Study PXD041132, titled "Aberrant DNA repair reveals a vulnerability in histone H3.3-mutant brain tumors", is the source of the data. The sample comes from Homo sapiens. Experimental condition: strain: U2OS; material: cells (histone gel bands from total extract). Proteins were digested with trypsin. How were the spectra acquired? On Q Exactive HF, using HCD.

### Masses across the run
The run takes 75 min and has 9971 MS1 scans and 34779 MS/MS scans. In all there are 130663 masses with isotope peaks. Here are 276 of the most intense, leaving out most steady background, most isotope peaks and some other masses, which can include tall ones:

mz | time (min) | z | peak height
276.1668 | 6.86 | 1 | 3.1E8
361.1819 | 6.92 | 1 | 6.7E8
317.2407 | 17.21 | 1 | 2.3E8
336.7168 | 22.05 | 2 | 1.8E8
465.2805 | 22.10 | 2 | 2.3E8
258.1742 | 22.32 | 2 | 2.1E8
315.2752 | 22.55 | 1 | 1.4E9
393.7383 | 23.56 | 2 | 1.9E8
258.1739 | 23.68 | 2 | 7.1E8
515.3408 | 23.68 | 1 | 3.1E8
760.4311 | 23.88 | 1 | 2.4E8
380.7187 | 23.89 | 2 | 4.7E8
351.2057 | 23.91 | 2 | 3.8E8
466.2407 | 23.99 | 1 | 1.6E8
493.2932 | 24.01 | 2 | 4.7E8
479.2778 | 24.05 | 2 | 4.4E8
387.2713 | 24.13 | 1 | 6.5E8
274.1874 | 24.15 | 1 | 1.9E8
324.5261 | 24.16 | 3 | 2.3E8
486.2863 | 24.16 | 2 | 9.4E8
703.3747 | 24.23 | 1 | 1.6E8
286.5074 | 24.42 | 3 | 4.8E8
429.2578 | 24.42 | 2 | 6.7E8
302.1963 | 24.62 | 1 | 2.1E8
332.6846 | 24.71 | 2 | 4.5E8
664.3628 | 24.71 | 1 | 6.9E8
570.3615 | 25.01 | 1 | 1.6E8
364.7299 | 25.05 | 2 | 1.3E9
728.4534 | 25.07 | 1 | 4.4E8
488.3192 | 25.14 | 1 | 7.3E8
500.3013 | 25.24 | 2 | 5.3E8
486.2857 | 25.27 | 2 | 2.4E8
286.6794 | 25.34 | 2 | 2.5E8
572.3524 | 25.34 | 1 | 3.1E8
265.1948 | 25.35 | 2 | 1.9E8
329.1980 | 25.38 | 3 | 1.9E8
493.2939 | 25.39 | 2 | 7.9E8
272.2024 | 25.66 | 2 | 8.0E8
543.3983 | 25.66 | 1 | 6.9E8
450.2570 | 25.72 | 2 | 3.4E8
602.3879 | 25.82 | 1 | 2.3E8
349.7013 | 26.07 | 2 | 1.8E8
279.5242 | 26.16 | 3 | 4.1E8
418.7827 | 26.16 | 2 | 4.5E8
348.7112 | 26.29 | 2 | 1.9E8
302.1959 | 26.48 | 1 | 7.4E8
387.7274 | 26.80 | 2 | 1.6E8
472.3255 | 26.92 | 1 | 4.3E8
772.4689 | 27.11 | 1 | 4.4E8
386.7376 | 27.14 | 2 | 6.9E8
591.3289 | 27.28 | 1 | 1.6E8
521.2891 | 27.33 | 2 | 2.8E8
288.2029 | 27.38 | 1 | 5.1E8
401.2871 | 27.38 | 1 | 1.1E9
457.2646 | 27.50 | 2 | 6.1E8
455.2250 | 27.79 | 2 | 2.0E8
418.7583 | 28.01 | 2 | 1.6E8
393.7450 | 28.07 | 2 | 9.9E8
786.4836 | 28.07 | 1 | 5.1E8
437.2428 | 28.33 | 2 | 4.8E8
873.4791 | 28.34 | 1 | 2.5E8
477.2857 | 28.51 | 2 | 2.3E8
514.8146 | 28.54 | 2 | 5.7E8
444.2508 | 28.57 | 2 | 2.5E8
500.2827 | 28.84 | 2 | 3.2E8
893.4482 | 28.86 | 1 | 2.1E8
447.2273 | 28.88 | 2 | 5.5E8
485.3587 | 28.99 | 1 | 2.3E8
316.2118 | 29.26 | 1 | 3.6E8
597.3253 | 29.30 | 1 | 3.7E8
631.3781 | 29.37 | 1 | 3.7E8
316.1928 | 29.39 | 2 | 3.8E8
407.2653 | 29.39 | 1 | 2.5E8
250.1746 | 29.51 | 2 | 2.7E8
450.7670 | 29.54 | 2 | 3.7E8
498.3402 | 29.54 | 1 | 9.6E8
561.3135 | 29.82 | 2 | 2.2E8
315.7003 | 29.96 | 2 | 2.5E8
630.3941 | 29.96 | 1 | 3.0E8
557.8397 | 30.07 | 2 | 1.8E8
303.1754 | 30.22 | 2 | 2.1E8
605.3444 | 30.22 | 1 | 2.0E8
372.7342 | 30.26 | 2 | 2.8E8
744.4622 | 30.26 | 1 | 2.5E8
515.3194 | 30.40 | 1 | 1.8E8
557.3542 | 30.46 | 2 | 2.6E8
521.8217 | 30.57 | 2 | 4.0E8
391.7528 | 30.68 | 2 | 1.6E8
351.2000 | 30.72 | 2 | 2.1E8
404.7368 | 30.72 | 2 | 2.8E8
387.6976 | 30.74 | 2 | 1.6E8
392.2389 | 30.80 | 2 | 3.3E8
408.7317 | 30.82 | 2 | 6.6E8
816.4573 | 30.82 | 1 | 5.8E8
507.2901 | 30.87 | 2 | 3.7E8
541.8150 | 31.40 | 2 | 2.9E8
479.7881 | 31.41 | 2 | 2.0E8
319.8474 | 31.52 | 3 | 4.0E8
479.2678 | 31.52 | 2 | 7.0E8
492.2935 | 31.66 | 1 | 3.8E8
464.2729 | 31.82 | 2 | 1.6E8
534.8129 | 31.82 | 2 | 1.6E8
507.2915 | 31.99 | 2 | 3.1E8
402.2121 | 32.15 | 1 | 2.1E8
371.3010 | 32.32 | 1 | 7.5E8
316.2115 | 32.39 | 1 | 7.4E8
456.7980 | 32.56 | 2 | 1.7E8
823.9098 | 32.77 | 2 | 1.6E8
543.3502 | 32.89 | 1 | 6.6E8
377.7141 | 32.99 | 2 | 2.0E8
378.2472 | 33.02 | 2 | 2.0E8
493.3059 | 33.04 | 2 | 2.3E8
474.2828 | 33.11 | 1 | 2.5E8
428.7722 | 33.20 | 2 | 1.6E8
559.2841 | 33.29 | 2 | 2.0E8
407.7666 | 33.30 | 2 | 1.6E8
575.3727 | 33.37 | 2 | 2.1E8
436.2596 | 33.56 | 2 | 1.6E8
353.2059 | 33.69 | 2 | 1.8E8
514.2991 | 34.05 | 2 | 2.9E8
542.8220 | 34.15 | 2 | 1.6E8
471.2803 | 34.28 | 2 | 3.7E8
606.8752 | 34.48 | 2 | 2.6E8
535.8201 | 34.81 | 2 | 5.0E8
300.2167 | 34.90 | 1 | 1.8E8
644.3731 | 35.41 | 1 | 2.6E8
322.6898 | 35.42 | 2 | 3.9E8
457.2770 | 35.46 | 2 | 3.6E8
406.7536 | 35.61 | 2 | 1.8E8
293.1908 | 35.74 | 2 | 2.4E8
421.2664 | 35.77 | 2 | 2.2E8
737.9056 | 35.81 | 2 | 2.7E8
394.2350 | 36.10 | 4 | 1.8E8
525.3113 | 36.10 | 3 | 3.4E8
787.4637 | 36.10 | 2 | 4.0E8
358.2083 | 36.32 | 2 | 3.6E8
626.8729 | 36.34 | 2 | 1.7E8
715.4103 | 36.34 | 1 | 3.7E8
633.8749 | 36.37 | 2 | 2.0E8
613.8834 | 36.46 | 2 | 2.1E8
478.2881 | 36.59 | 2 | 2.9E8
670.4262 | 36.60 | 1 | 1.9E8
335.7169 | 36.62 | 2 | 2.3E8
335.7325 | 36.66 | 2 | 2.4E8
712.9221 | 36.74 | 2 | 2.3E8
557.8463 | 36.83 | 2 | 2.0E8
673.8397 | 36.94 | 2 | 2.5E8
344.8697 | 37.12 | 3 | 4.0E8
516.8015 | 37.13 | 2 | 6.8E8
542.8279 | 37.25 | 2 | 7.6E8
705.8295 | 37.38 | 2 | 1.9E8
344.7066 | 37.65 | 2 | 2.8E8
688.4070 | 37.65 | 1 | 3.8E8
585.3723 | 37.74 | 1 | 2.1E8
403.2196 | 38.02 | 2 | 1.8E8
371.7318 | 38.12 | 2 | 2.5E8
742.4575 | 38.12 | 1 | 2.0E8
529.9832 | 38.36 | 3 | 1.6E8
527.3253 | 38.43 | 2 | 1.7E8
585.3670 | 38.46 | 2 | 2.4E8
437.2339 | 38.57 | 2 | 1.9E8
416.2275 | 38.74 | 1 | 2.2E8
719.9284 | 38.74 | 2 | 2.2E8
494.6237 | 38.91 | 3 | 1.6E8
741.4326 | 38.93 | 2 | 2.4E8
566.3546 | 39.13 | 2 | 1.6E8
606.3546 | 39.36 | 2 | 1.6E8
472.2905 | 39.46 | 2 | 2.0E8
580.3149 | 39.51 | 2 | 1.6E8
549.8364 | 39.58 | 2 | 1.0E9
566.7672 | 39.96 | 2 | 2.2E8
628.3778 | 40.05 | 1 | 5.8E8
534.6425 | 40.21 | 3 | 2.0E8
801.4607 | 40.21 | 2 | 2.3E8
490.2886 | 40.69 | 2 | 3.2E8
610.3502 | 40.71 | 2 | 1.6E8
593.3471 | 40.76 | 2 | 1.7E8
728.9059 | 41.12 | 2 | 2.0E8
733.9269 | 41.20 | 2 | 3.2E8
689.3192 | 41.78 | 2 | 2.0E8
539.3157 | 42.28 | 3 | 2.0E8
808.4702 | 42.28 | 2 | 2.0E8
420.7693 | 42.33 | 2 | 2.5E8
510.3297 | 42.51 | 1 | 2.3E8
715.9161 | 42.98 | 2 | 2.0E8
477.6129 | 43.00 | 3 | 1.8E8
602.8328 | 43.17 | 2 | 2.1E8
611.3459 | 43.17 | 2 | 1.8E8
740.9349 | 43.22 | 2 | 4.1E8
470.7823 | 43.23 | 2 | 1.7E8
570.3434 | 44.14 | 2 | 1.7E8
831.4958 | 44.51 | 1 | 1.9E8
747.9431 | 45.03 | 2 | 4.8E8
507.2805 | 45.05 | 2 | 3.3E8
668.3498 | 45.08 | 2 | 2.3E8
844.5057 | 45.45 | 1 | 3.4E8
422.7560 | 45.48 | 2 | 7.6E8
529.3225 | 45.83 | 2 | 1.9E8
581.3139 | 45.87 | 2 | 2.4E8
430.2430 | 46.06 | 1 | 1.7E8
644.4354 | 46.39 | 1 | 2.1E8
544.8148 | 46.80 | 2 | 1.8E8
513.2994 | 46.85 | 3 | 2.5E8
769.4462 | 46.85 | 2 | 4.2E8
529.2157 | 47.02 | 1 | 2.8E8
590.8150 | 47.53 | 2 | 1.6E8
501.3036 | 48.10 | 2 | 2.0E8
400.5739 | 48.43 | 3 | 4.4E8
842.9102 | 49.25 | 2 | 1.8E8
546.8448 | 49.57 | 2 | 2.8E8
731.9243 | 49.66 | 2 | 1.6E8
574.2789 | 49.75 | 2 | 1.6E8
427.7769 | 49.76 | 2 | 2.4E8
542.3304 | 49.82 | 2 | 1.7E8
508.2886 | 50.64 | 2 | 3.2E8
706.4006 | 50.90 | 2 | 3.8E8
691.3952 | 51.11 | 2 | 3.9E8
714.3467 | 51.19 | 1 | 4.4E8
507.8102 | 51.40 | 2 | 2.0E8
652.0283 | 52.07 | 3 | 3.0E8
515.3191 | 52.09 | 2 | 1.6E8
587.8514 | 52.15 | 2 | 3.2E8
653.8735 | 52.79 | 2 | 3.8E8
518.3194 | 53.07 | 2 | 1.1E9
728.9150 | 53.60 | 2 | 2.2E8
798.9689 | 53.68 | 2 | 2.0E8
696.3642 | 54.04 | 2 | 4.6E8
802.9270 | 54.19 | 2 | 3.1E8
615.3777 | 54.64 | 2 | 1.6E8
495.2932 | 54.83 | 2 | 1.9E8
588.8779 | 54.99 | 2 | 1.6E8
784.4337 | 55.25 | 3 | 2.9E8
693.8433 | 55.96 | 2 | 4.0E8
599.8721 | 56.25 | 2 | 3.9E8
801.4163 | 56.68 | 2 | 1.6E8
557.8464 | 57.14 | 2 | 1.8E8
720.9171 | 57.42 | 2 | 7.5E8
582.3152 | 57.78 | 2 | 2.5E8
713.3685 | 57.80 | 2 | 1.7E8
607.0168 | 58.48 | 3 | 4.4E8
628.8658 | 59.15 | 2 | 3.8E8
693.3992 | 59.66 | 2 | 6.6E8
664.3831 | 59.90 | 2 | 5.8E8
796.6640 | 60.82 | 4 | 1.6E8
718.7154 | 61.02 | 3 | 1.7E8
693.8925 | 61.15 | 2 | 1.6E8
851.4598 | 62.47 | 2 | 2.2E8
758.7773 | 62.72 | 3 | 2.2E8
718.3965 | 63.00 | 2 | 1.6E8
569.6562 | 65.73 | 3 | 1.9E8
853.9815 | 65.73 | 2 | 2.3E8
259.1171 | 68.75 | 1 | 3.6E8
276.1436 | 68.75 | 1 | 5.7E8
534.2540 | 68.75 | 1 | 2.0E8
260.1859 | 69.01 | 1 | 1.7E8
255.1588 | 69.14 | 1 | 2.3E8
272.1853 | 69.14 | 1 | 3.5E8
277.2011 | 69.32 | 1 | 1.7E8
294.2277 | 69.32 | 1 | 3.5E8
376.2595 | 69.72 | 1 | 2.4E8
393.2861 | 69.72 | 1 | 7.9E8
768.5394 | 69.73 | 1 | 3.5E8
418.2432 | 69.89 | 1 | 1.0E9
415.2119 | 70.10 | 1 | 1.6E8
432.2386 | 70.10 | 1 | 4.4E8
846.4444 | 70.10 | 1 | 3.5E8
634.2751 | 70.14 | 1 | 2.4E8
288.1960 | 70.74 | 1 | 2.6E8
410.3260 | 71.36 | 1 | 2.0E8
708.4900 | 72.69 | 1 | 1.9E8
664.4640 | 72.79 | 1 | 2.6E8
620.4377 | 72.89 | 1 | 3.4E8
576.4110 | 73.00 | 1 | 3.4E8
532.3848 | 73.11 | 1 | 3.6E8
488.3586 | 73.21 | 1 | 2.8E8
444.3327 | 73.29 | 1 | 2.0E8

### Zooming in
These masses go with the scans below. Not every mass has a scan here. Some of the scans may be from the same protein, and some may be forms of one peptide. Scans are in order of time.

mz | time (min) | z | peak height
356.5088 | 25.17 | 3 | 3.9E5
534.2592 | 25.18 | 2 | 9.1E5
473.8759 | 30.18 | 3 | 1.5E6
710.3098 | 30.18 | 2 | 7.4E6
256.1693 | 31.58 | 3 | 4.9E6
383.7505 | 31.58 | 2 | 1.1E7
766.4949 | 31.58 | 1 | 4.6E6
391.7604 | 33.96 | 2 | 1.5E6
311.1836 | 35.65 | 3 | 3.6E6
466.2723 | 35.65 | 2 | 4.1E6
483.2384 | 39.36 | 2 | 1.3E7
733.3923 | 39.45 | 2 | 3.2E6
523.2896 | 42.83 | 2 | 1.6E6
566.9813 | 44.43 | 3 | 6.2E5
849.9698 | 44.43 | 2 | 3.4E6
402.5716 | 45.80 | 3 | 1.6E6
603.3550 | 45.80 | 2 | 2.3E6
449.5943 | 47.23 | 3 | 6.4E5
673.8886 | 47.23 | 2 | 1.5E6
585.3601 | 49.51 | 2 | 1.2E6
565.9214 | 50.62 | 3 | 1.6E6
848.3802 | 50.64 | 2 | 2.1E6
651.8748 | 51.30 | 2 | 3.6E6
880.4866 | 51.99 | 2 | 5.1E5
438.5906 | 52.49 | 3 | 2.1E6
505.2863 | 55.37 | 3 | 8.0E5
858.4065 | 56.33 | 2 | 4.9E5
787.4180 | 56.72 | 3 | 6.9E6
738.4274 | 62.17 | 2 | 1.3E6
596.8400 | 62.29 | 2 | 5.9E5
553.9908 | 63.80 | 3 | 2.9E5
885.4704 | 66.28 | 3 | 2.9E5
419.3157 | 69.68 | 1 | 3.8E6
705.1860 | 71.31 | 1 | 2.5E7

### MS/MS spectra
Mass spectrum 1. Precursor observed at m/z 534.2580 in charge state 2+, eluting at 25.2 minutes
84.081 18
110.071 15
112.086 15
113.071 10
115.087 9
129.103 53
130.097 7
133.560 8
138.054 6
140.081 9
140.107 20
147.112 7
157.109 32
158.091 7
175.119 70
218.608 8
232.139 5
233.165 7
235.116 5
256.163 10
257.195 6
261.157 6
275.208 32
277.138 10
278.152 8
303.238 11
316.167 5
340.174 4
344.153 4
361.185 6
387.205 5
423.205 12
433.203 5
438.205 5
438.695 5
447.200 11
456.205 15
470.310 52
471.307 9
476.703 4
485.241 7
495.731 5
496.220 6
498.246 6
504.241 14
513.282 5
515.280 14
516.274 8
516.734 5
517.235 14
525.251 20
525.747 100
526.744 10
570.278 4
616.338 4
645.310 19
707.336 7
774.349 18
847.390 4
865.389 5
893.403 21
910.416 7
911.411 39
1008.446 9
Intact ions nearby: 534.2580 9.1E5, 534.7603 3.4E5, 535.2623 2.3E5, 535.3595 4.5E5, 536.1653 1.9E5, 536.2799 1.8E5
Labelled peaks:
175.119 y1 +R
361.185 y3 +GE
498.246 y4 +H
645.310 y5 +F
774.349 y6 +E
911.411 y7 +H
456.205 y7++
423.205 b3 +RHE
570.278 b4 +F
707.336 b5 +H
893.403 b7 +GE
447.200 b7++
157.109 y1-H2O
158.091 y1-NH3
344.153 y3-NH3
277.138 b2-NH3
438.205 b7-H2O++
438.695 b7-NH3++
525.251 prec-H2O++
525.747 prec-NH3++
110.071 imm(H)
112.086 imm(R-NH3)
Hits:
#1 RHEFHGER | 99%
Source protein: Septin-10 (SEPTIN10, Q9P0V9)

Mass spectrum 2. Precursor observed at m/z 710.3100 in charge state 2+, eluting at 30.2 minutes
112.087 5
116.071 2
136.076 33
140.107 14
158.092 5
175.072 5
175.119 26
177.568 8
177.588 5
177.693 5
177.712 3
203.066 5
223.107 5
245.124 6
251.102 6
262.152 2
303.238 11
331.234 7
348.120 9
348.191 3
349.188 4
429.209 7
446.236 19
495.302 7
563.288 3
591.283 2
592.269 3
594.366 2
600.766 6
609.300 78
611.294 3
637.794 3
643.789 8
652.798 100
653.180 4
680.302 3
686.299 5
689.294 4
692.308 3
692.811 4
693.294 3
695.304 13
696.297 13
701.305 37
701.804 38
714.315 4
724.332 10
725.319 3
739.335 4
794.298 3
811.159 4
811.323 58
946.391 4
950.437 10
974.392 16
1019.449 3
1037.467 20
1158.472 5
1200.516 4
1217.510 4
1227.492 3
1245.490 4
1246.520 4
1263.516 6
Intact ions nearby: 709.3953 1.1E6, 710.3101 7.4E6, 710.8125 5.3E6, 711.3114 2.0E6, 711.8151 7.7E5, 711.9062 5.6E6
Labelled peaks:
175.119 y1 +R
262.152 y2 +S
446.236 y4 +PS
609.300 y5 +Y
724.332 y6 +D
652.798 y11++
203.066 b2 +DS
696.297 b6
811.323 b7 +D
974.392 b8 +Y
1158.472 b10 +PS
158.092 y1-NH3
245.124 y2-NH3
429.209 y4-NH3
592.269 y5-NH3
950.437 y8-NH3
1037.467 y9-NH3
600.766 y10-NH3++
643.789 y11-H2O++
348.120 b3-H2O
794.298 b7-NH3
1227.492 b11-H2O
175.072 a2
946.391 a8
701.305 prec-H2O++
701.804 prec-NH3++
223.107 int(SY-CO)
251.102 int(SY)
112.087 imm(R-NH3)
136.076 imm(Y)
Hits:
#1 DSYSSRDYPSSR | 99%
Source protein: RNA-binding motif protein, X chromosome (RBMX, P38159) (or a close relative)

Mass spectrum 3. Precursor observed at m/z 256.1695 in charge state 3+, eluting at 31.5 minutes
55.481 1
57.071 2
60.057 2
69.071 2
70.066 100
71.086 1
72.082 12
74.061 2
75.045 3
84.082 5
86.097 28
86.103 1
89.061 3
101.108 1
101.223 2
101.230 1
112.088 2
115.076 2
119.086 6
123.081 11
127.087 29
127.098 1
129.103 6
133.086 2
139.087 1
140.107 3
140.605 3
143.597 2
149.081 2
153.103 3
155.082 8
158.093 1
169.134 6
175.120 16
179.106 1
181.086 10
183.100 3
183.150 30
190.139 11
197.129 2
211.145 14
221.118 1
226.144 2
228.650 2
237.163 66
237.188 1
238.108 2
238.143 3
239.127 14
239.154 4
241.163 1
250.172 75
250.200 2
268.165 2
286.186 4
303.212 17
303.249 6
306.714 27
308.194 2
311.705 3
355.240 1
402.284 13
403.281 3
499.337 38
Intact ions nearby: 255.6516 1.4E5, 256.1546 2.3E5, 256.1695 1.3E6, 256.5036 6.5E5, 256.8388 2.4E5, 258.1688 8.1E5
Labelled peaks:
175.120 y1 +R
303.212 y2 +K
402.284 y3 +V
499.337 y4 +P
250.172 y4++
306.714 y5++ +L
355.240 y6++ +P
237.163 y6+++
155.082 b2 +GP
268.165 b3 +L
158.093 y1-NH3
286.186 y2-NH3
143.597 y2-NH3++
127.087 a2
169.134 int(PV-CO)
183.150 int(PL-CO)
197.129 int(PV)
211.145 int(PL)
70.066 imm(P)
72.082 imm(V)
84.082 imm(K-NH3)
86.097 imm(L/I)
101.108 imm(K)
112.088 imm(R-NH3)
Hits:
#1 GPLPVKR | 99%
Source protein: RNA-binding motif protein, X chromosome (RBMX, P38159) (or a close relative)

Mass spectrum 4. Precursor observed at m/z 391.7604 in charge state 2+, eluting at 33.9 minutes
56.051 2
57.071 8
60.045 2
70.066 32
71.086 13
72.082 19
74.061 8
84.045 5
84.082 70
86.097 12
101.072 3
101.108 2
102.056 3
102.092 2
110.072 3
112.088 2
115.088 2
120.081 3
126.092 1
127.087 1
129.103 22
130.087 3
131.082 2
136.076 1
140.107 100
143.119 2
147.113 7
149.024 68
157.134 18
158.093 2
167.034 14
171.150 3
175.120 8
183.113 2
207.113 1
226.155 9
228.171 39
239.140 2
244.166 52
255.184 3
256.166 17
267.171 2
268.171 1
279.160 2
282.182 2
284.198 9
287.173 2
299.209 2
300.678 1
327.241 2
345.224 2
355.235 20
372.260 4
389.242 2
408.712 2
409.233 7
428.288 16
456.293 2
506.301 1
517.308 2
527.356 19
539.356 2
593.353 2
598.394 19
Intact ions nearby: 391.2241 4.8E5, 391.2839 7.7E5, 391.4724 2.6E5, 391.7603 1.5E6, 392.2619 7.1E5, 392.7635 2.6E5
Labelled peaks:
147.113 y1 +K
244.166 y2 +P
428.288 y4 +AL
598.394 y6 +VA
284.198 b2 +K(prop)V
355.235 b3 +A
539.356 b5 +AL
129.103 y1-H2O
130.087 y1-NH3
226.155 y2-H2O
267.171 b2-NH3
157.134 a1
327.241 a3
256.166 int(AAL)
282.182 int(ALP)
70.066 imm(P)
72.082 imm(V)
84.082 imm(K-NH3)
86.097 imm(L/I)
101.108 imm(K)
Hits:
#1 K(prop)VAALPK | 90%
Source protein: Ubiquitin-like modifier-activating enzyme 5 (UBA5, Q9GZZ9)

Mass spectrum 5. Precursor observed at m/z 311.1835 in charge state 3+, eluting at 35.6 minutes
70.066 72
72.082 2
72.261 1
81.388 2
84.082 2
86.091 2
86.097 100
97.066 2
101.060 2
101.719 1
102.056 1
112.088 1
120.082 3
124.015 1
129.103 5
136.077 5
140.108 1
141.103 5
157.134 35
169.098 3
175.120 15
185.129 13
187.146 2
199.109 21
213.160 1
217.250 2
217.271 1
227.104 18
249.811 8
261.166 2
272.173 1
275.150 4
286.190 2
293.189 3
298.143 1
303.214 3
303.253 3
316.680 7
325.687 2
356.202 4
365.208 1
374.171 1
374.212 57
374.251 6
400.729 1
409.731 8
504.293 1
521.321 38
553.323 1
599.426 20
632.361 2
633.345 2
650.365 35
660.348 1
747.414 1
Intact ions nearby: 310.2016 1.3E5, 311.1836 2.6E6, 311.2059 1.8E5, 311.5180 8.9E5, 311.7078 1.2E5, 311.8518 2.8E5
Labelled peaks:
175.120 y1 +R
303.214 y2 +K
374.251 y3 +A
521.321 y4 +F
261.166 y4++
650.365 y5 +E
325.687 y5++
747.414 y6 +P
374.212 y6++
249.811 y6+++
409.731 y7++ +A
185.129 b2 +LA
286.190 y2-NH3
504.293 y4-NH3
632.361 y5-H2O
633.345 y5-NH3
316.680 y5-H2O++
365.208 y6-H2O++
400.729 y7-H2O++
157.134 a2
141.103 int(AP-CO)
169.098 int(AP)
199.109 int(PE-CO)
227.104 int(PE)
298.143 int(APE)
374.171 int(PEF)
70.066 imm(P)
84.082 imm(K-NH3)
86.097 imm(L/I)
102.056 imm(E)
112.088 imm(R-NH3)
120.082 imm(F)
Hits:
#1 LAPEFAKR | 99%
Source protein: Peroxiredoxin-6 (PRDX6, P30041)

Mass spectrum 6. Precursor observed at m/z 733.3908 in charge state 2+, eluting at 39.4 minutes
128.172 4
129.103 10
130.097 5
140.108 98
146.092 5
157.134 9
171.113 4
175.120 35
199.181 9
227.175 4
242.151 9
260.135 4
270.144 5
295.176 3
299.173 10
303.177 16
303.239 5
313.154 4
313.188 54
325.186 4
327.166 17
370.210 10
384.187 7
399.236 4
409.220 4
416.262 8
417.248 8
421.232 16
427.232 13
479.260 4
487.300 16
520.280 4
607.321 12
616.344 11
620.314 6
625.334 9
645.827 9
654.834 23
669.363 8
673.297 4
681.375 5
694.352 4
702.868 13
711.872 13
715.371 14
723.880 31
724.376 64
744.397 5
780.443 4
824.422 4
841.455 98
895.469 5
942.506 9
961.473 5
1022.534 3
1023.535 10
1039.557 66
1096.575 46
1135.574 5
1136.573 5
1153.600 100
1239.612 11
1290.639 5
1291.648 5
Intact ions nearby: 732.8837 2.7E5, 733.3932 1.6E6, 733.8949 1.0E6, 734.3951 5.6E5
Labelled peaks:
175.120 y1 +R
303.177 y2 +Q
416.262 y3 +I
487.300 y4 +A
616.344 y5 +E
744.397 y6 +Q
841.455 y7 +P
421.232 y7++
942.506 y8 +T
1039.557 y9 +P
520.280 y9++
1096.575 y10 +G
1153.600 y11 +G
669.363 y12++ +K(prop)
313.188 b3 +AGK(prop)
370.210 b4 +G
427.232 b5 +G
625.334 b7 +PT
399.236 y3-NH3
824.422 y7-NH3
1022.534 y9-NH3
1136.573 y11-NH3
295.176 b3-H2O
409.220 b5-H2O
607.321 b7-H2O
961.473 b10-H2O
242.151 int(GK(prop))
299.173 int(GK(prop)G)
313.154 int(GGPT)
327.166 int(TPQ)
Hits:
#1 AGK(prop)GGPTPQEAIQR | 90%
Source protein: Charged multivesicular body protein 4b (CHMP4B, Q9H444)

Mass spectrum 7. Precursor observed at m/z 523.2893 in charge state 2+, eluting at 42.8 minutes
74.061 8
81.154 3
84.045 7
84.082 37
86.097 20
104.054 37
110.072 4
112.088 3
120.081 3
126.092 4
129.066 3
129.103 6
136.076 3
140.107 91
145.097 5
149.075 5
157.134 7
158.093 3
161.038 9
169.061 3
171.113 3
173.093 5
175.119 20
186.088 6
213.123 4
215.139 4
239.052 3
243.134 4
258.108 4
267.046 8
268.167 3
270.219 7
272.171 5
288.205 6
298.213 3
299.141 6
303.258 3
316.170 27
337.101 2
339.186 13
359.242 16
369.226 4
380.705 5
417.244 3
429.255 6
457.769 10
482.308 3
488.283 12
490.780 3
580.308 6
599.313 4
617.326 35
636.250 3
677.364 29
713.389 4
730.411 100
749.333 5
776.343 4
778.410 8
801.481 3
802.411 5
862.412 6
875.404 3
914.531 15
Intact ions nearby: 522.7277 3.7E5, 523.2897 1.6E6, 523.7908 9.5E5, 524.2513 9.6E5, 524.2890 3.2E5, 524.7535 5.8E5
Labelled peaks:
175.119 y1 +R
359.242 y2 +K(prop)
488.283 y3 +E
617.326 y4 +E
730.411 y5 +L
914.531 y6 +K(prop)
457.769 y6++
316.170 b2 +MK(prop)
429.255 b3 +L
158.093 y1-NH3
599.313 y4-H2O
713.389 y5-NH3
299.141 b2-NH3
215.139 int(LE-CO)
243.134 int(LE)
270.219 int(K(prop)L-CO)
298.213 int(K(prop)L)
84.045 imm(E-H2O)
86.097 imm(L/I)
104.054 imm(M)
112.088 imm(R-NH3)
Hits:
#1 MK(prop)LEEK(prop)R | 90%
Source protein: Septin-10 (SEPTIN10, Q9P0V9) (or a close relative)

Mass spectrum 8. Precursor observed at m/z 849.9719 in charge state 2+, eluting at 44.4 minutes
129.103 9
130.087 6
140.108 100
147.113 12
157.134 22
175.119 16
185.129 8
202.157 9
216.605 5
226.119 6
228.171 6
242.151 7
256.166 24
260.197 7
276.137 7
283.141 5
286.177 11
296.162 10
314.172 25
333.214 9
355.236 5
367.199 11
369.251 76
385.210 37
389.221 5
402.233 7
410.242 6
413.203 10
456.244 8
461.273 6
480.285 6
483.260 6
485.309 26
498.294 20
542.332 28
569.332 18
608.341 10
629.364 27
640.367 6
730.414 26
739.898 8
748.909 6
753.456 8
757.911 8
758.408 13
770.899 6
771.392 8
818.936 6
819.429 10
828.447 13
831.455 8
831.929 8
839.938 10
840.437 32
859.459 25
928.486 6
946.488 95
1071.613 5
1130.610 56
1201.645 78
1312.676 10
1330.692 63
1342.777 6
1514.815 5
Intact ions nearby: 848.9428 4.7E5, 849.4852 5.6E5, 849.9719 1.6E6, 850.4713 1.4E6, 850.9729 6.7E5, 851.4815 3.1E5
Labelled peaks:
147.113 y1 +K
260.197 y2 +I
485.309 y4 +PQ
542.332 y5 +G
629.364 y6 +S
730.414 y7 +T
859.459 y8 +E
946.488 y9 +S
1130.610 y10 +K(prop)
1201.645 y11 +A
1330.692 y12 +E
1514.815 y13 +K(prop)
757.911 y13++
185.129 b2 +LA
369.251 b3 +K(prop)
498.294 b4 +E
569.332 b5 +A
753.456 b6 +K(prop)
129.103 y1-H2O
130.087 y1-NH3
928.486 y9-H2O
1312.676 y12-H2O
748.909 y13-H2O++
480.285 b4-H2O
157.134 a2
226.119 int(PQ)
228.171 int(AK(prop)-CO)
242.151 int(QI)
256.166 int(AK(prop))
283.141 int(GPQ)
286.177 int(K(prop)E-CO)
296.162 int(K(prop)E-H2O)
314.172 int(K(prop)E)
367.199 int(AK(prop)E-H2O)
385.210 int(AK(prop)E)
456.244 int(AK(prop)EA)
758.408 y13++ iso1
Hits:
#1 LAK(prop)EAK(prop)SETSGPQIK | 90%
Source protein: Nuclear migration protein nudC (NUDC, Q9Y266)

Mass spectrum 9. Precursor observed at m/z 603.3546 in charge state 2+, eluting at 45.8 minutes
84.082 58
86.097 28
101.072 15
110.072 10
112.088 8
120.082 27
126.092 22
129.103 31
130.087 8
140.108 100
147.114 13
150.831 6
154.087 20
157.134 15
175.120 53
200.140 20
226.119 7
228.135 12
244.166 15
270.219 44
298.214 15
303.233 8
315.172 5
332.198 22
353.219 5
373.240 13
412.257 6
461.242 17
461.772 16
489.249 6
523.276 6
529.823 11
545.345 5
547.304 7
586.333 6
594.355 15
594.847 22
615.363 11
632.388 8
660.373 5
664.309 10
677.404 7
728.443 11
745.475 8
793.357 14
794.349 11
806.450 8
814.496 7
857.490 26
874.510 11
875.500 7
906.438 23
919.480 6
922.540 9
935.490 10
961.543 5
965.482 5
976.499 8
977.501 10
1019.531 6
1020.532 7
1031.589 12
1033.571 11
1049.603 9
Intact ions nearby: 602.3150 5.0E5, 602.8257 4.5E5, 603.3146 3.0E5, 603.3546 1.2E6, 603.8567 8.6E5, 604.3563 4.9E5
Labelled peaks:
175.120 y1 +R
632.388 y5
745.475 y6 +L
373.240 y6++
874.510 y7 +E
529.823 y8++ +K(prop)
332.198 b2 +FK(prop)
461.242 b3 +E
875.500 b7
1031.589 b8 +R
615.363 y5-NH3
728.443 y6-NH3
315.172 b2-NH3
857.490 b7-H2O
594.355 prec-H2O++
594.847 prec-NH3++
86.097 imm(L/I)
112.088 imm(R-NH3)
120.082 imm(F)
Hits:
#1 FK(prop)ELSTLRR | 90%
Source protein: Spectrin alpha chain, non-erythrocytic 1 (SPTAN1, Q13813)

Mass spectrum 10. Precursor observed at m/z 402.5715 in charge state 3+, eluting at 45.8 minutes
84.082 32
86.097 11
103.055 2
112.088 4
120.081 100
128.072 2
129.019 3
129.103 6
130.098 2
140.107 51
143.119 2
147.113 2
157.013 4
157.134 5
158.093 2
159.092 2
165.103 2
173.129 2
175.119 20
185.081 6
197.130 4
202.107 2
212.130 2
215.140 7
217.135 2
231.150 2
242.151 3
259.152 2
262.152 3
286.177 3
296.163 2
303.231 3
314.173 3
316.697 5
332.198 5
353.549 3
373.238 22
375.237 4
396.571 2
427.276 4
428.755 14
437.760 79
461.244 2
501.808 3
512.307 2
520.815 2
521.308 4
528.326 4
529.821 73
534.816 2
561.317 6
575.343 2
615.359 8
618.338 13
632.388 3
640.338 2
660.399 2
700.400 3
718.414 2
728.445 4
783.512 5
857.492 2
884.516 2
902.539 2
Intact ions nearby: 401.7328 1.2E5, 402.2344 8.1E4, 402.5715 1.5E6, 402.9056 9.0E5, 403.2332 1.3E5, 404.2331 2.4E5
The same neutral mass as scan 9, at another charge and at about the same time. Recurring here: scan 9's b2, b3, y1, y5, y6++ and y8++.
Labelled peaks:
175.119 y1 +R
632.388 y5
316.697 y5++
373.238 y6++ +L
437.760 y7++ +E
529.821 y8++ +K(prop)
353.549 y8+++
332.198 b2 +FK(prop)
461.244 b3 +E
158.093 y1-NH3
427.276 y3-NH3
528.326 y4-NH3
615.359 y5-NH3
728.445 y6-NH3
428.755 y7-H2O++
520.815 y8-H2O++
521.308 y8-NH3++
396.571 prec-H2O+++
197.130 int(TL-H2O)
215.140 int(TL)
286.177 int(K(prop)E-CO)
296.163 int(K(prop)E-H2O)
314.173 int(K(prop)E)
86.097 imm(L/I)
112.088 imm(R-NH3)
120.081 imm(F)
Hits:
#1 FK(prop)ELSTLRR | 90%
Source protein: Spectrin alpha chain, non-erythrocytic 1 (SPTAN1, Q13813)

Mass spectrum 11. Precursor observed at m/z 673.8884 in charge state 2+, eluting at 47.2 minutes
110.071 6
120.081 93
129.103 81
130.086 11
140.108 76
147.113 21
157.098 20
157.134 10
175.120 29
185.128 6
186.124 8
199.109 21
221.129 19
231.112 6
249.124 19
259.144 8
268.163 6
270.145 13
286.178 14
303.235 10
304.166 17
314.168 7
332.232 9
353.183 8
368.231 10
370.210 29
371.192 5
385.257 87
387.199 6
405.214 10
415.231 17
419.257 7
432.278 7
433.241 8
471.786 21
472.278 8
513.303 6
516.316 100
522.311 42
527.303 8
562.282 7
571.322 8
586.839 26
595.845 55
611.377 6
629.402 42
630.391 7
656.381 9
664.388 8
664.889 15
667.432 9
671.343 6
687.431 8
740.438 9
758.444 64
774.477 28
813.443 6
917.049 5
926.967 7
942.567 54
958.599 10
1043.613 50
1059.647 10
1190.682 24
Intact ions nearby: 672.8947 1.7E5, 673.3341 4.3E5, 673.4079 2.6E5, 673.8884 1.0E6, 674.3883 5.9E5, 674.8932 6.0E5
Labelled peaks:
147.113 y1 +K
332.232 y3 +GK
516.316 y5 +PS
629.402 y6 +L
758.444 y7 +E
942.567 y8 +K(prop)
471.786 y8++
1043.613 y9 +T
522.311 y9++
1190.682 y10 +F
595.845 y10++
157.098 b2 +GV
304.166 b3 +F
405.214 b4 +T
130.086 y1-NH3
740.438 y7-H2O
513.303 y9-H2O++
586.839 y10-H2O++
571.322 b5-H2O
129.103 a2
664.889 prec-H2O++
186.124 int(GK)
221.129 int(FT-CO)
231.112 int(FT-H2O)
249.124 int(FT)
286.178 int(TK(prop))
370.210 int(PSGK)
120.081 imm(F)
Hits:
#1 GVFTK(prop)ELPSGKK | 90%
Source protein: Peroxiredoxin-6 (PRDX6, P30041)

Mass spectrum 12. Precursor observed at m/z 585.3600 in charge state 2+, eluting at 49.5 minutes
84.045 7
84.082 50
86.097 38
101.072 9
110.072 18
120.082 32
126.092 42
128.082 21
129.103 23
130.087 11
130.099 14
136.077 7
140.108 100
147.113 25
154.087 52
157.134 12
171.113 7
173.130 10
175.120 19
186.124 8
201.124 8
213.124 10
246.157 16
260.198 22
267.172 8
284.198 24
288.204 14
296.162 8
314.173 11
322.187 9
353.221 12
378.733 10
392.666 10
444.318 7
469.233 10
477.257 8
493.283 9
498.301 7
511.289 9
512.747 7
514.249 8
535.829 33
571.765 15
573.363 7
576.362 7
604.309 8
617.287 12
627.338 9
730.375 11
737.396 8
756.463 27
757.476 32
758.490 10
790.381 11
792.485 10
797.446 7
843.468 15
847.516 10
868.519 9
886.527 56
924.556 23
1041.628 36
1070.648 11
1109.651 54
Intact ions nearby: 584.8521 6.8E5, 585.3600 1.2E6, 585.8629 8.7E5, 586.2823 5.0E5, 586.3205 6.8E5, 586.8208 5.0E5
Labelled peaks:
147.113 y1 +K
260.198 y2 +L
444.318 y4 +AI
573.363 y5 +E
886.527 y7 +EK(prop)
1070.648 y8 +K(prop)
535.829 y8++
284.198 b2 +VK(prop)
797.446 b6
129.103 y1-H2O
130.087 y1-NH3
868.519 y7-H2O
267.172 b2-NH3
576.362 prec-H2O++
296.162 int(EAI-H2O)
314.173 int(EAI)
514.249 int(EK(prop)EA)
627.338 int(K(prop)EK(prop)E)
84.045 imm(E-H2O)
84.082 imm(K-NH3)
86.097 imm(L/I)
Hits:
#1 VK(prop)EK(prop)EAILK | 90%
Source protein: Septin-10 (SEPTIN10, Q9P0V9)

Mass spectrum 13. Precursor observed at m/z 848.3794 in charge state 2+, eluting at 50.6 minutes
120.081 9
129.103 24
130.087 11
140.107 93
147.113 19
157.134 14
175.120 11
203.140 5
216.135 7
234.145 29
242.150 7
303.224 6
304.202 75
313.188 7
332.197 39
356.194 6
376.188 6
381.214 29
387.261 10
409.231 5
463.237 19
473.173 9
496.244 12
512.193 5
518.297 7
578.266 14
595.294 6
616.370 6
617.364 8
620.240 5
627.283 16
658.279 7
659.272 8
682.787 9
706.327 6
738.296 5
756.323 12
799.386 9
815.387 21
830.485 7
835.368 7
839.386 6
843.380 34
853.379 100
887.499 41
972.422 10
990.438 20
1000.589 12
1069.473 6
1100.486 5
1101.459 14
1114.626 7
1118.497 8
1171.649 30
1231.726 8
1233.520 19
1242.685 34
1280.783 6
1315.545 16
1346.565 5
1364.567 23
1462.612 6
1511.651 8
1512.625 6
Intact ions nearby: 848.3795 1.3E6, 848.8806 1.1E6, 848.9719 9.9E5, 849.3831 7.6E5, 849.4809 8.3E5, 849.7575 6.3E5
Labelled peaks:
147.113 y1 +K
234.145 y2 +S
381.214 y3 +F
496.244 y4 +D
627.283 y5 +M
756.323 y6 +E
853.379 y7 +P
990.438 y8 +H
1118.497 y9 +Q
1233.520 y10 +D
1364.567 y11 +M
682.787 y11++
1511.651 y12 +F
332.197 b2 +K(prop)F
463.237 b3 +M
578.266 b4 +D
706.327 b5 +Q
843.380 b6 +H
1069.473 b8 +PE
1315.545 b10 +MD
658.279 b10++
1462.612 b11 +F
129.103 y1-H2O
130.087 y1-NH3
216.135 y2-H2O
835.368 y7-H2O
972.422 y8-H2O
1100.486 y9-H2O
1101.459 y9-NH3
1346.565 y11-H2O
157.134 a1
304.202 a2
815.387 a6
839.386 prec-H2O++
473.173 int(PEMD)
512.193 int(MDQH)
620.240 int(PEMDF)
120.081 imm(F)
Hits:
#1 K(prop)FMDQHPEMDFSK | 85%
Source protein: Nuclear migration protein nudC (NUDC, Q9Y266)

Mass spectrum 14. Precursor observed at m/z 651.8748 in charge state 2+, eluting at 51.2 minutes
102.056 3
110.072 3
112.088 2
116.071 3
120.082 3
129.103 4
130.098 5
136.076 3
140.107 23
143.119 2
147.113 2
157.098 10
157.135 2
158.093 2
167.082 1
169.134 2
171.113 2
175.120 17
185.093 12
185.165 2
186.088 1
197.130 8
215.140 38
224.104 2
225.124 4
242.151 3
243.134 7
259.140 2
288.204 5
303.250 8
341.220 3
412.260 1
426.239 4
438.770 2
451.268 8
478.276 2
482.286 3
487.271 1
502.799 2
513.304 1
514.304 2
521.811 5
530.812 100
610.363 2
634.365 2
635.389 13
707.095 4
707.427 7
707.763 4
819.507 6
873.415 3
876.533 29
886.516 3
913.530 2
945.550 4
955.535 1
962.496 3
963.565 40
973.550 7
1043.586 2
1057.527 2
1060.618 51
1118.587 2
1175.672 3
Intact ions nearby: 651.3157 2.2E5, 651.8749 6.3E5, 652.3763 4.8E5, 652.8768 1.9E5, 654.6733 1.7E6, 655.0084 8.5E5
Labelled peaks:
175.120 y1 +R
288.204 y2 +L
451.268 y3 +Y
635.389 y4 +K(prop)
819.507 y5 +K(prop)
876.533 y6 +G
438.770 y6++
963.565 y7 +S
482.286 y7++
1060.618 y8 +P
530.812 y8++
243.134 b2 +EL
158.093 y1-NH3
945.550 y7-H2O
1043.586 y8-NH3
521.811 y8-H2O++
225.124 b2-H2O
102.056 a1
215.140 a2
157.098 int(PS-CO)
167.082 int(PS-H2O)
185.093 int(PS)
242.151 int(GK(prop))
426.239 int(PSGK(prop))
513.304 int(SGK(prop)K(prop))
112.088 imm(R-NH3)
136.076 imm(Y)
Hits:
#1 ELPSGK(prop)K(prop)YLR | 90%
Source protein: Peroxiredoxin-6 (PRDX6, P30041)

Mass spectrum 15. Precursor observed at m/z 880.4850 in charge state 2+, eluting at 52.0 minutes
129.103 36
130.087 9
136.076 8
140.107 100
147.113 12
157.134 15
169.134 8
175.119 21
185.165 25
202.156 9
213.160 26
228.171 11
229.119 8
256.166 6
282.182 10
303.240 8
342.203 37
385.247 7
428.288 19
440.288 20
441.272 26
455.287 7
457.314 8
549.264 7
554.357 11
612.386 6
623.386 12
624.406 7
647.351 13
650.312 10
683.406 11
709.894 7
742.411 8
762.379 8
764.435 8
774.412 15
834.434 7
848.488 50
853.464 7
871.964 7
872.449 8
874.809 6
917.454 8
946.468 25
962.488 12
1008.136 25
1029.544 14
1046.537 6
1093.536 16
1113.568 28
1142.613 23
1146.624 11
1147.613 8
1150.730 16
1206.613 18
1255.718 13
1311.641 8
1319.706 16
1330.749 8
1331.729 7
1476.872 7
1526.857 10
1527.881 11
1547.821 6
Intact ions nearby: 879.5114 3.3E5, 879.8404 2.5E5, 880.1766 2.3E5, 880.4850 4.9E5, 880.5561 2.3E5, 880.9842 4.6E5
Labelled peaks:
147.113 y1 +K
647.351 y5
762.379 y6 +D
962.488 y7 +K(lac)
1093.536 y8 +M
1206.613 y9 +L
1319.706 y10 +L
709.894 y11++ +V
1547.821 y12 +E
774.412 y12++
213.160 b2 +IV
342.203 b3 +E
441.272 b4 +V
554.357 b5 +L
129.103 y1-H2O
130.087 y1-NH3
185.165 a2
455.287 int(EVLL)
Hits:
#1 IVEVLLMK(lac)DRETNK | 75%
Source protein: RNA-binding motif protein, X chromosome (RBMX, P38159) (or a close relative), if the peptide is right

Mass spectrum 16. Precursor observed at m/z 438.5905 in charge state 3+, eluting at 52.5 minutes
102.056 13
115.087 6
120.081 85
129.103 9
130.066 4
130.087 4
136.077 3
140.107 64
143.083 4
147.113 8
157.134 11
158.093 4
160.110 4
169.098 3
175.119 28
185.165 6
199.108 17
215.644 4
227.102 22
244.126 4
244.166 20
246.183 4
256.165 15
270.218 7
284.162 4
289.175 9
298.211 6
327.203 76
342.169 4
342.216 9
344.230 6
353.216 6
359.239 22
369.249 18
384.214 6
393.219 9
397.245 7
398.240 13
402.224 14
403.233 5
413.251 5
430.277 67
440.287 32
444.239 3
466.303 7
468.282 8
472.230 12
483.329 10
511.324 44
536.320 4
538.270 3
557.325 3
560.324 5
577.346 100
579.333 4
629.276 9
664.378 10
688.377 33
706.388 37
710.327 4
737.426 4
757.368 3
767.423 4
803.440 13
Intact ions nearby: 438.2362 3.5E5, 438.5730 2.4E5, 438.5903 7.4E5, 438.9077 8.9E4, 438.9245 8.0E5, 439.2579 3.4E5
Labelled peaks:
175.119 y1 +R
359.239 y2 +K(prop)
430.277 y3 +A
215.644 y3++
577.346 y4 +F
289.175 y4++
706.388 y5 +E
803.440 y6 +P
402.224 y6++
143.083 b2 +AA
327.203 b3 +K(prop)
440.287 b4 +L
511.324 b5 +A
256.165 b5++
737.426 b7 +PE
158.093 y1-NH3
342.216 y2-NH3
413.251 y3-NH3
560.324 y4-NH3
688.377 y5-H2O
393.219 y6-H2O++
115.087 a2
483.329 a5
169.098 int(AP)
199.108 int(PE-CO)
227.102 int(PE)
270.218 int(K(prop)L-CO)
298.211 int(K(prop)L)
369.249 int(AK(prop)L)
403.233 int(FAK(prop))
466.303 int(K(prop)LAP)
102.056 imm(E)
120.081 imm(F)
Hits:
#1 AAK(prop)LAPEFAK(prop)R | 75%
Source protein: Peroxiredoxin-6 (PRDX6, P30041), if the peptide is right

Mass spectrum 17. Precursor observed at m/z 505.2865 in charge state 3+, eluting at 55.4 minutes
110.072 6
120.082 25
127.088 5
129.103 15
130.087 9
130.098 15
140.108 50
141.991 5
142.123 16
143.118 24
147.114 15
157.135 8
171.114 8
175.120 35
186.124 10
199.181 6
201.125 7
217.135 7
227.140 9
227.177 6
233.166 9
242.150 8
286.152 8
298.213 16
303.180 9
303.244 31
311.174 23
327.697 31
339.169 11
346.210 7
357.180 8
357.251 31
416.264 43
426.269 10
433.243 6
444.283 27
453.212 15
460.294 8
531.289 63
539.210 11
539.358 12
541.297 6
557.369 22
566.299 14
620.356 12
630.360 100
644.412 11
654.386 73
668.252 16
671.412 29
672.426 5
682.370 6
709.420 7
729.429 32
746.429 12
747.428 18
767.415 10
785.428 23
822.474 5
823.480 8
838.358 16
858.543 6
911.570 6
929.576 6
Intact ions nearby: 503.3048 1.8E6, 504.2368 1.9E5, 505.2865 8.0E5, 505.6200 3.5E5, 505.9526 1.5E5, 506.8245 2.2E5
Labelled peaks:
175.120 y1 +R
303.180 y2 +Q
416.264 y3 +I
531.289 y4 +D
630.360 y5 +V
729.429 y6 +V
298.213 b2 +LK(prop)
539.358 b4 +GK(prop)
654.386 b5 +D
327.697 b5++
785.428 b6 +M
286.152 y2-NH3
767.415 b6-H2O
242.150 int(K(prop)G)
357.180 int(GK(prop)D)
541.297 int(K(prop)GK(prop)D)
Hits:
#1 LK(prop)GK(prop)DMVVDIQR | 65%
Source protein: Nuclear migration protein nudC (NUDC, Q9Y266), if the peptide is right

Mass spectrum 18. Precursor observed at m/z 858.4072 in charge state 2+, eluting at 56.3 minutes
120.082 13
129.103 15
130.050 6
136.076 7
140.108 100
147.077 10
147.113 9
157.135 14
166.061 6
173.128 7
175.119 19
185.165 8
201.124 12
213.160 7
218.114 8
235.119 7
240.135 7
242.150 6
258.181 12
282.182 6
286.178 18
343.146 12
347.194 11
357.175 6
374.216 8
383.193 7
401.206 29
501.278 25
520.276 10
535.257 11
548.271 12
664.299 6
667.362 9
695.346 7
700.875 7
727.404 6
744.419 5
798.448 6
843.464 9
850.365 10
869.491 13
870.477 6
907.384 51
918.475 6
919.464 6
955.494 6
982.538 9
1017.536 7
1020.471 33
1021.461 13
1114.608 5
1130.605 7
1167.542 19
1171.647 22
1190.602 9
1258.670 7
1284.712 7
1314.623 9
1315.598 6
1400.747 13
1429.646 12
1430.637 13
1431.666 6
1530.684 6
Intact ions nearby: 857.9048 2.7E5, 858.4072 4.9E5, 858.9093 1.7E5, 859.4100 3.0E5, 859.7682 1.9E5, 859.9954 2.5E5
Labelled peaks:
147.113 y1 +K
347.194 y3 +AE
535.257 y5 +GM
664.299 y6 +E
850.365 y8 +GE
907.384 y9 +G
1020.471 y10 +I
1167.542 y11 +F
1314.623 y12 +F
1429.646 y13 +D
1530.684 y14 +T
286.178 b2 +K(prop)T
401.206 b3 +D
548.271 b4 +F
695.346 b5 +F
129.103 y1-H2O
383.193 b3-H2O
157.135 a1
258.181 a2
520.276 a4
120.082 imm(F)
1430.637 y13 iso1
Hits:
#1 K(prop)TDFFIGGEEGMAEK as its M+1 isotope | 75%
Source protein: Nuclear migration protein nudC (NUDC, Q9Y266), if the peptide is right

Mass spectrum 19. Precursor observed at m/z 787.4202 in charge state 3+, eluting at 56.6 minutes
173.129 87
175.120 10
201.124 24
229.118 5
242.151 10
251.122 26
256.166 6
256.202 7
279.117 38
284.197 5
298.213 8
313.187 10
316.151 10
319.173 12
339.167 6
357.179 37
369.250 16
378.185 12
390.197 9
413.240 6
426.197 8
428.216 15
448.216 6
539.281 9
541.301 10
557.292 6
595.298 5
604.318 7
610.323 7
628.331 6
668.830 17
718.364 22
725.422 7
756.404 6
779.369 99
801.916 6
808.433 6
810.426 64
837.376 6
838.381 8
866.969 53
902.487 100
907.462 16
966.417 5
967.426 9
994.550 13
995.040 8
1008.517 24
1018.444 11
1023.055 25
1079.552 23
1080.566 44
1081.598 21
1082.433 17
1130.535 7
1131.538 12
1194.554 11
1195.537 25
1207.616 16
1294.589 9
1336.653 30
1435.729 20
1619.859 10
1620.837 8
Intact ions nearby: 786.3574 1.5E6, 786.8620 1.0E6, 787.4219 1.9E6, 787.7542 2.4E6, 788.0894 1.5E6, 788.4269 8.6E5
Labelled peaks:
175.120 y1 +R
319.173 y3 +SG
448.216 y4 +E
779.369 y7 +PSF
907.462 y8 +K
1008.517 y9 +T
1079.552 y10 +A
1207.616 y11 +Q
1336.653 y12 +E
668.830 y12++
1435.729 y13 +V
718.364 y13++
1619.859 y14 +K(prop)
810.426 y14++
866.969 y15++ +I
902.487 y16++ +A
994.550 y17++ +K(prop)
1023.055 y18++ +G
1080.566 y19++ +D
201.124 b2 +SL
316.151 b3 +D
557.292 b5 +GK(prop)
628.331 b6 +A
595.298 y11-H2O++
801.916 y14-NH3++
539.281 b5-H2O
610.323 b6-H2O
173.129 a2
229.118 int(LD)
242.151 int(GK(prop))
256.166 int(K(prop)A)
256.202 int(K(prop)V-CO)
284.197 int(K(prop)V)
298.213 int(IK(prop))
313.187 int(GK(prop)A)
357.179 int(DGK(prop))
369.250 int(K(prop)AI)
413.240 int(K(prop)VE)
428.216 int(DGK(prop)A)
541.301 int(K(prop)VEQ)
Hits:
#1 SLDGK(prop)AIK(prop)VEQATKPSFESGR | 90%
Source protein: RNA-binding motif protein, X chromosome (RBMX, P38159)

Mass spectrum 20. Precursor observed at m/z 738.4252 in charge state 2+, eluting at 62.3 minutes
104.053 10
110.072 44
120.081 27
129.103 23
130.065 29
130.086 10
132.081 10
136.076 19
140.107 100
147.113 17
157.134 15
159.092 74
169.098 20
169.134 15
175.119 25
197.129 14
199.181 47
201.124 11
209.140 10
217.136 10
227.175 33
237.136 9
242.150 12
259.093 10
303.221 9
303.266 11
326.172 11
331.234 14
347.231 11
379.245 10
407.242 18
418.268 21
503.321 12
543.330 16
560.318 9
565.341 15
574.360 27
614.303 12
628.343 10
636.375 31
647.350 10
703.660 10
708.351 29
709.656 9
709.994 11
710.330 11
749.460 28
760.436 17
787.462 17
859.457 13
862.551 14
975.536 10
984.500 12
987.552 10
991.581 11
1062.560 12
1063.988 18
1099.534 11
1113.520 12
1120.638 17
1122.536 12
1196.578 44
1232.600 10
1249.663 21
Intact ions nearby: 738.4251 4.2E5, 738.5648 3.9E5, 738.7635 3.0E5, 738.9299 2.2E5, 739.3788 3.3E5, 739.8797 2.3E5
Labelled peaks:
147.113 y1 +K
331.234 y2 +K(prop)
418.268 y3 +S
565.341 y4 +F
636.375 y5 +A
749.460 y6 +I
862.551 y7 +I
991.581 y8 +E
1120.638 y9 +E
1249.663 y10 +E
227.175 b2 +LL
614.303 b5 +EEE
129.103 y1-H2O
130.086 y1-NH3
199.181 a2
120.081 imm(F)
Hits:
#1 LLEEEIIAFSK(prop)K | 90%
Source protein: Septin-10 (SEPTIN10, Q9P0V9)

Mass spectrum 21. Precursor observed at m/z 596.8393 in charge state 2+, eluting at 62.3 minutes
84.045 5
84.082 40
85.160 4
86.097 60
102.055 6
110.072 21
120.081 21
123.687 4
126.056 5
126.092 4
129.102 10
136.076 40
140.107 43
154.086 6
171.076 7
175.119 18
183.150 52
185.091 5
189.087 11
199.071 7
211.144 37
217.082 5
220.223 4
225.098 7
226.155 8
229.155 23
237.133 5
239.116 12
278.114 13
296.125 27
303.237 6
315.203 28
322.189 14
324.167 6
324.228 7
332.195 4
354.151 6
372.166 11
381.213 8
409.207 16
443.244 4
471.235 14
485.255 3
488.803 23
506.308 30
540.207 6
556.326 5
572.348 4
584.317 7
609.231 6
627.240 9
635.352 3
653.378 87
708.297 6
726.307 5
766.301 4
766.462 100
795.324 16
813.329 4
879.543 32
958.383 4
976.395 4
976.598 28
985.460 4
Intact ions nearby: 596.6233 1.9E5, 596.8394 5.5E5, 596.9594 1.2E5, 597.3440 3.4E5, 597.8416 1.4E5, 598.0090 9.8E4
Labelled peaks:
175.119 y1 +R
322.189 y2 +F
506.308 y3 +K(prop)
653.378 y4 +F
766.462 y5 +L
879.543 y6 +L
976.598 y7 +P
488.803 y7++
217.082 b2 +ES
199.071 b2-H2O
296.125 b3-H2O
409.207 b4-H2O
102.055 a1
189.087 a2
183.150 int(PL-CO)
185.091 int(SP)
211.144 int(PL)
324.228 int(PLL)
332.195 int(FK(prop))
84.045 imm(E-H2O)
86.097 imm(L/I)
120.081 imm(F)
Hits:
#1 ESPLLFK(prop)FR | 90%
Source protein: Moesin (MSN, P26038)

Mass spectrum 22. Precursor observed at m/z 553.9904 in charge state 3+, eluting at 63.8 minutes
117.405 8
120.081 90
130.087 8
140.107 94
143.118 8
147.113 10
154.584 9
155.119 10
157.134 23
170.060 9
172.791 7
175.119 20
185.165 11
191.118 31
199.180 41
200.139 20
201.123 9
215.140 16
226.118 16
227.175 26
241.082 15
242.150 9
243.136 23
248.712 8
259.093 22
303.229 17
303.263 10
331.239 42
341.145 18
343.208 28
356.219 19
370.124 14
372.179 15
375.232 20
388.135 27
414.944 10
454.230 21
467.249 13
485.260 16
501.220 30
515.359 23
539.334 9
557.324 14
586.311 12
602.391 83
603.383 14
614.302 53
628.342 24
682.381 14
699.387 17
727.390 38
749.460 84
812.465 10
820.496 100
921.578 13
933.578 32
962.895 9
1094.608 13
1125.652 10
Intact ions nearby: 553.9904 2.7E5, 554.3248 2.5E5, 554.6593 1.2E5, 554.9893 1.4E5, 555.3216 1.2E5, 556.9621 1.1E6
Relative to scan 20, this peptide measures about 184.11 Da heavier. Recurring here: scan 20's b2, b5, y1 and y2. Shifted by that mass: that scan's y3 to 602.391 (y4 here), y4 to 749.460 (y5 here), y5 to 820.496 (y6 here), y6 to 933.578 (y7 here).
Labelled peaks:
147.113 y1 +K
331.239 y2 +K(prop)
515.359 y3 +K(prop)
602.391 y4 +S
749.460 y5 +F
375.232 y5++
820.496 y6 +A
933.578 y7 +I
227.175 b2 +LL
356.219 b3 +E
485.260 b4 +E
614.302 b5 +E
727.390 b6 +I
130.087 y1-NH3
467.249 b4-H2O
199.180 a2
586.311 a5
215.140 int(LE-CO)
241.082 int(EE-H2O)
243.136 int(LE)
259.093 int(EE)
370.124 int(EEE-H2O)
372.179 int(LEE)
388.135 int(EEE)
501.220 int(LEEE)
120.081 imm(F)
Hits:
#1 LLEEEIIAFSK(prop)K(prop)K | 90%
Source protein: Septin-10 (SEPTIN10, Q9P0V9)

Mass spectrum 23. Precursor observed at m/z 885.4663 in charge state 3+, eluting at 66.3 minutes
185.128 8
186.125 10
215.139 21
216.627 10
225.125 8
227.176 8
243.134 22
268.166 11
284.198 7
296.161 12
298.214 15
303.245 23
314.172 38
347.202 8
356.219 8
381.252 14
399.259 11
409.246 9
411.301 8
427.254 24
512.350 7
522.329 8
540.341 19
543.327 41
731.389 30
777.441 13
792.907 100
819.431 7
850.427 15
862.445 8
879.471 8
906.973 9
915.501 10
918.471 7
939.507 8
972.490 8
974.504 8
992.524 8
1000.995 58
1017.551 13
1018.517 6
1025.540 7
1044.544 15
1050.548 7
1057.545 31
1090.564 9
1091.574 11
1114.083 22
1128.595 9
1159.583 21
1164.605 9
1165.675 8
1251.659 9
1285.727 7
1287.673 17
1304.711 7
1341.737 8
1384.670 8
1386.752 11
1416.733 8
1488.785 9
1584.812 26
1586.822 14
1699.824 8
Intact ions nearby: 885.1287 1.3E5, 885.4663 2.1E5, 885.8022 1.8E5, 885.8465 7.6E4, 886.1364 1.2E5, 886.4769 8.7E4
Labelled peaks:
347.202 y3 +TAR
543.327 y5 +PV
731.389 y7 +GM
915.501 y8 +K(prop)
1044.544 y9 +E
1159.583 y10 +D
1287.673 y11 +K
1416.733 y12 +E
1584.812 y14 +PA
792.907 y14++
1699.824 y15 +D
850.427 y15++
906.973 y16++ +L
972.490 y17++ +M
1000.995 y18++ +G
1057.545 y19++ +L
1114.083 y20++ +L
243.134 b2 +EL
314.172 b3 +A
427.254 b4 +I
540.341 b5 +L
225.125 b2-H2O
296.161 b3-H2O
409.246 b4-H2O
522.329 b5-H2O
215.139 a2
399.259 a4
512.350 a5
879.471 prec-NH3+++
185.128 int(LA)
227.176 int(IL)
284.198 int(LLG)
298.214 int(LAI)
411.301 int(LAIL)
Hits:
#1 ELAILLGMLDPAEKDEK(prop)GMPVTAR as its M+1 isotope | 90%
Source protein: Peroxiredoxin-6 (PRDX6, P30041)

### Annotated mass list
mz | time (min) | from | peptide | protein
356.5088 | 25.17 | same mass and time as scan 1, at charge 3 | RHEFHGER | SEPTIN10
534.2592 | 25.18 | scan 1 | RHEFHGER | SEPTIN10
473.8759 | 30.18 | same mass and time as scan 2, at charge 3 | DSYSSRDYPSSR | RBMX (or a close relative)
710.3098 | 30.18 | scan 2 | DSYSSRDYPSSR | RBMX (or a close relative)
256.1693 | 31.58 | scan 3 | GPLPVKR | RBMX (or a close relative)
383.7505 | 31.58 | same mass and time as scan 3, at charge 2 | GPLPVKR | RBMX (or a close relative)
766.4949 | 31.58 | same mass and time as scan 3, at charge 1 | GPLPVKR | RBMX (or a close relative)
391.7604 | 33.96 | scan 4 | K(prop)VAALPK | UBA5
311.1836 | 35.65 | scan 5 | LAPEFAKR | PRDX6
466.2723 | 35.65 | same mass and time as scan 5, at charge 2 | LAPEFAKR | PRDX6
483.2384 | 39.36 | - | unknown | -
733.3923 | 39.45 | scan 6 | AGK(prop)GGPTPQEAIQR | CHMP4B
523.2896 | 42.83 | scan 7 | MK(prop)LEEK(prop)R | SEPTIN10 (or a close relative)
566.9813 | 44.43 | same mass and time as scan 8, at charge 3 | LAK(prop)EAK(prop)SETSGPQIK | NUDC
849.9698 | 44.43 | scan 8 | LAK(prop)EAK(prop)SETSGPQIK | NUDC
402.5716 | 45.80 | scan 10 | FK(prop)ELSTLRR | SPTAN1
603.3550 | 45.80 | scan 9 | FK(prop)ELSTLRR | SPTAN1
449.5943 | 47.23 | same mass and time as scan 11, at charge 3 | GVFTK(prop)ELPSGKK | PRDX6
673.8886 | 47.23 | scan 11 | GVFTK(prop)ELPSGKK | PRDX6
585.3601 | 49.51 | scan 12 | VK(prop)EK(prop)EAILK | SEPTIN10
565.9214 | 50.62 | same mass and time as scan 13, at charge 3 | K(prop)FMDQHPEMDFSK | NUDC
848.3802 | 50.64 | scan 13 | K(prop)FMDQHPEMDFSK | NUDC
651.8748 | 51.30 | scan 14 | ELPSGK(prop)K(prop)YLR | PRDX6
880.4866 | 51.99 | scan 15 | IVEVLLMK(lac)DRETNK (uncertain) | RBMX (or a close relative), if the peptide is right
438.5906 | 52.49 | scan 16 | AAK(prop)LAPEFAK(prop)R (uncertain) | PRDX6, if the peptide is right
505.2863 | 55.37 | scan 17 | LK(prop)GK(prop)DMVVDIQR (uncertain) | NUDC, if the peptide is right
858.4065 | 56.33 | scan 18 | K(prop)TDFFIGGEEGMAEK as its M+1 isotope (uncertain) | NUDC, if the peptide is right
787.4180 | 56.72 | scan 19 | SLDGK(prop)AIK(prop)VEQATKPSFESGR | RBMX
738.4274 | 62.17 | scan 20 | LLEEEIIAFSK(prop)K | SEPTIN10
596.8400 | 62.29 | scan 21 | ESPLLFK(prop)FR | MSN
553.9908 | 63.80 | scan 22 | LLEEEIIAFSK(prop)K(prop)K | SEPTIN10
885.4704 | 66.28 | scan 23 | ELAILLGMLDPAEKDEK(prop)GMPVTAR as its M+1 isotope | PRDX6
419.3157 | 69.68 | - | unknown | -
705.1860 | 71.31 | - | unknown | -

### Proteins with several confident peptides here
- Scans 1, 7, 12, 20 and 22: 5 peptides of Septin-10 (SEPTIN10, Q9P0V9). These scans cover residues 352-359, 374-382, 404-410 and 412-424 of its 454 residues. 1 of the peptides could also come from a close relative.
- Scans 2, 3 and 19: 3 peptides of RNA-binding motif protein, X chromosome (RBMX, P38159). These scans cover residues 73-93, 145-151 and 218-229 of its 391 residues. 2 of the peptides could also come from a close relative. Scan 15 may belong here too.
- Scans 5, 11, 14 and 23: 4 peptides of Peroxiredoxin-6 (PRDX6, P30041). These scans cover residues 57-64, 109-132 and 205-219 of its 224 residues. Scan 16 may belong here too.
- Scans 8 and 13: 2 peptides of Nuclear migration protein nudC (NUDC, Q9Y266). These scans cover residues 91-105 and 315-327 of its 331 residues. Scans 17 and 18 may belong here too.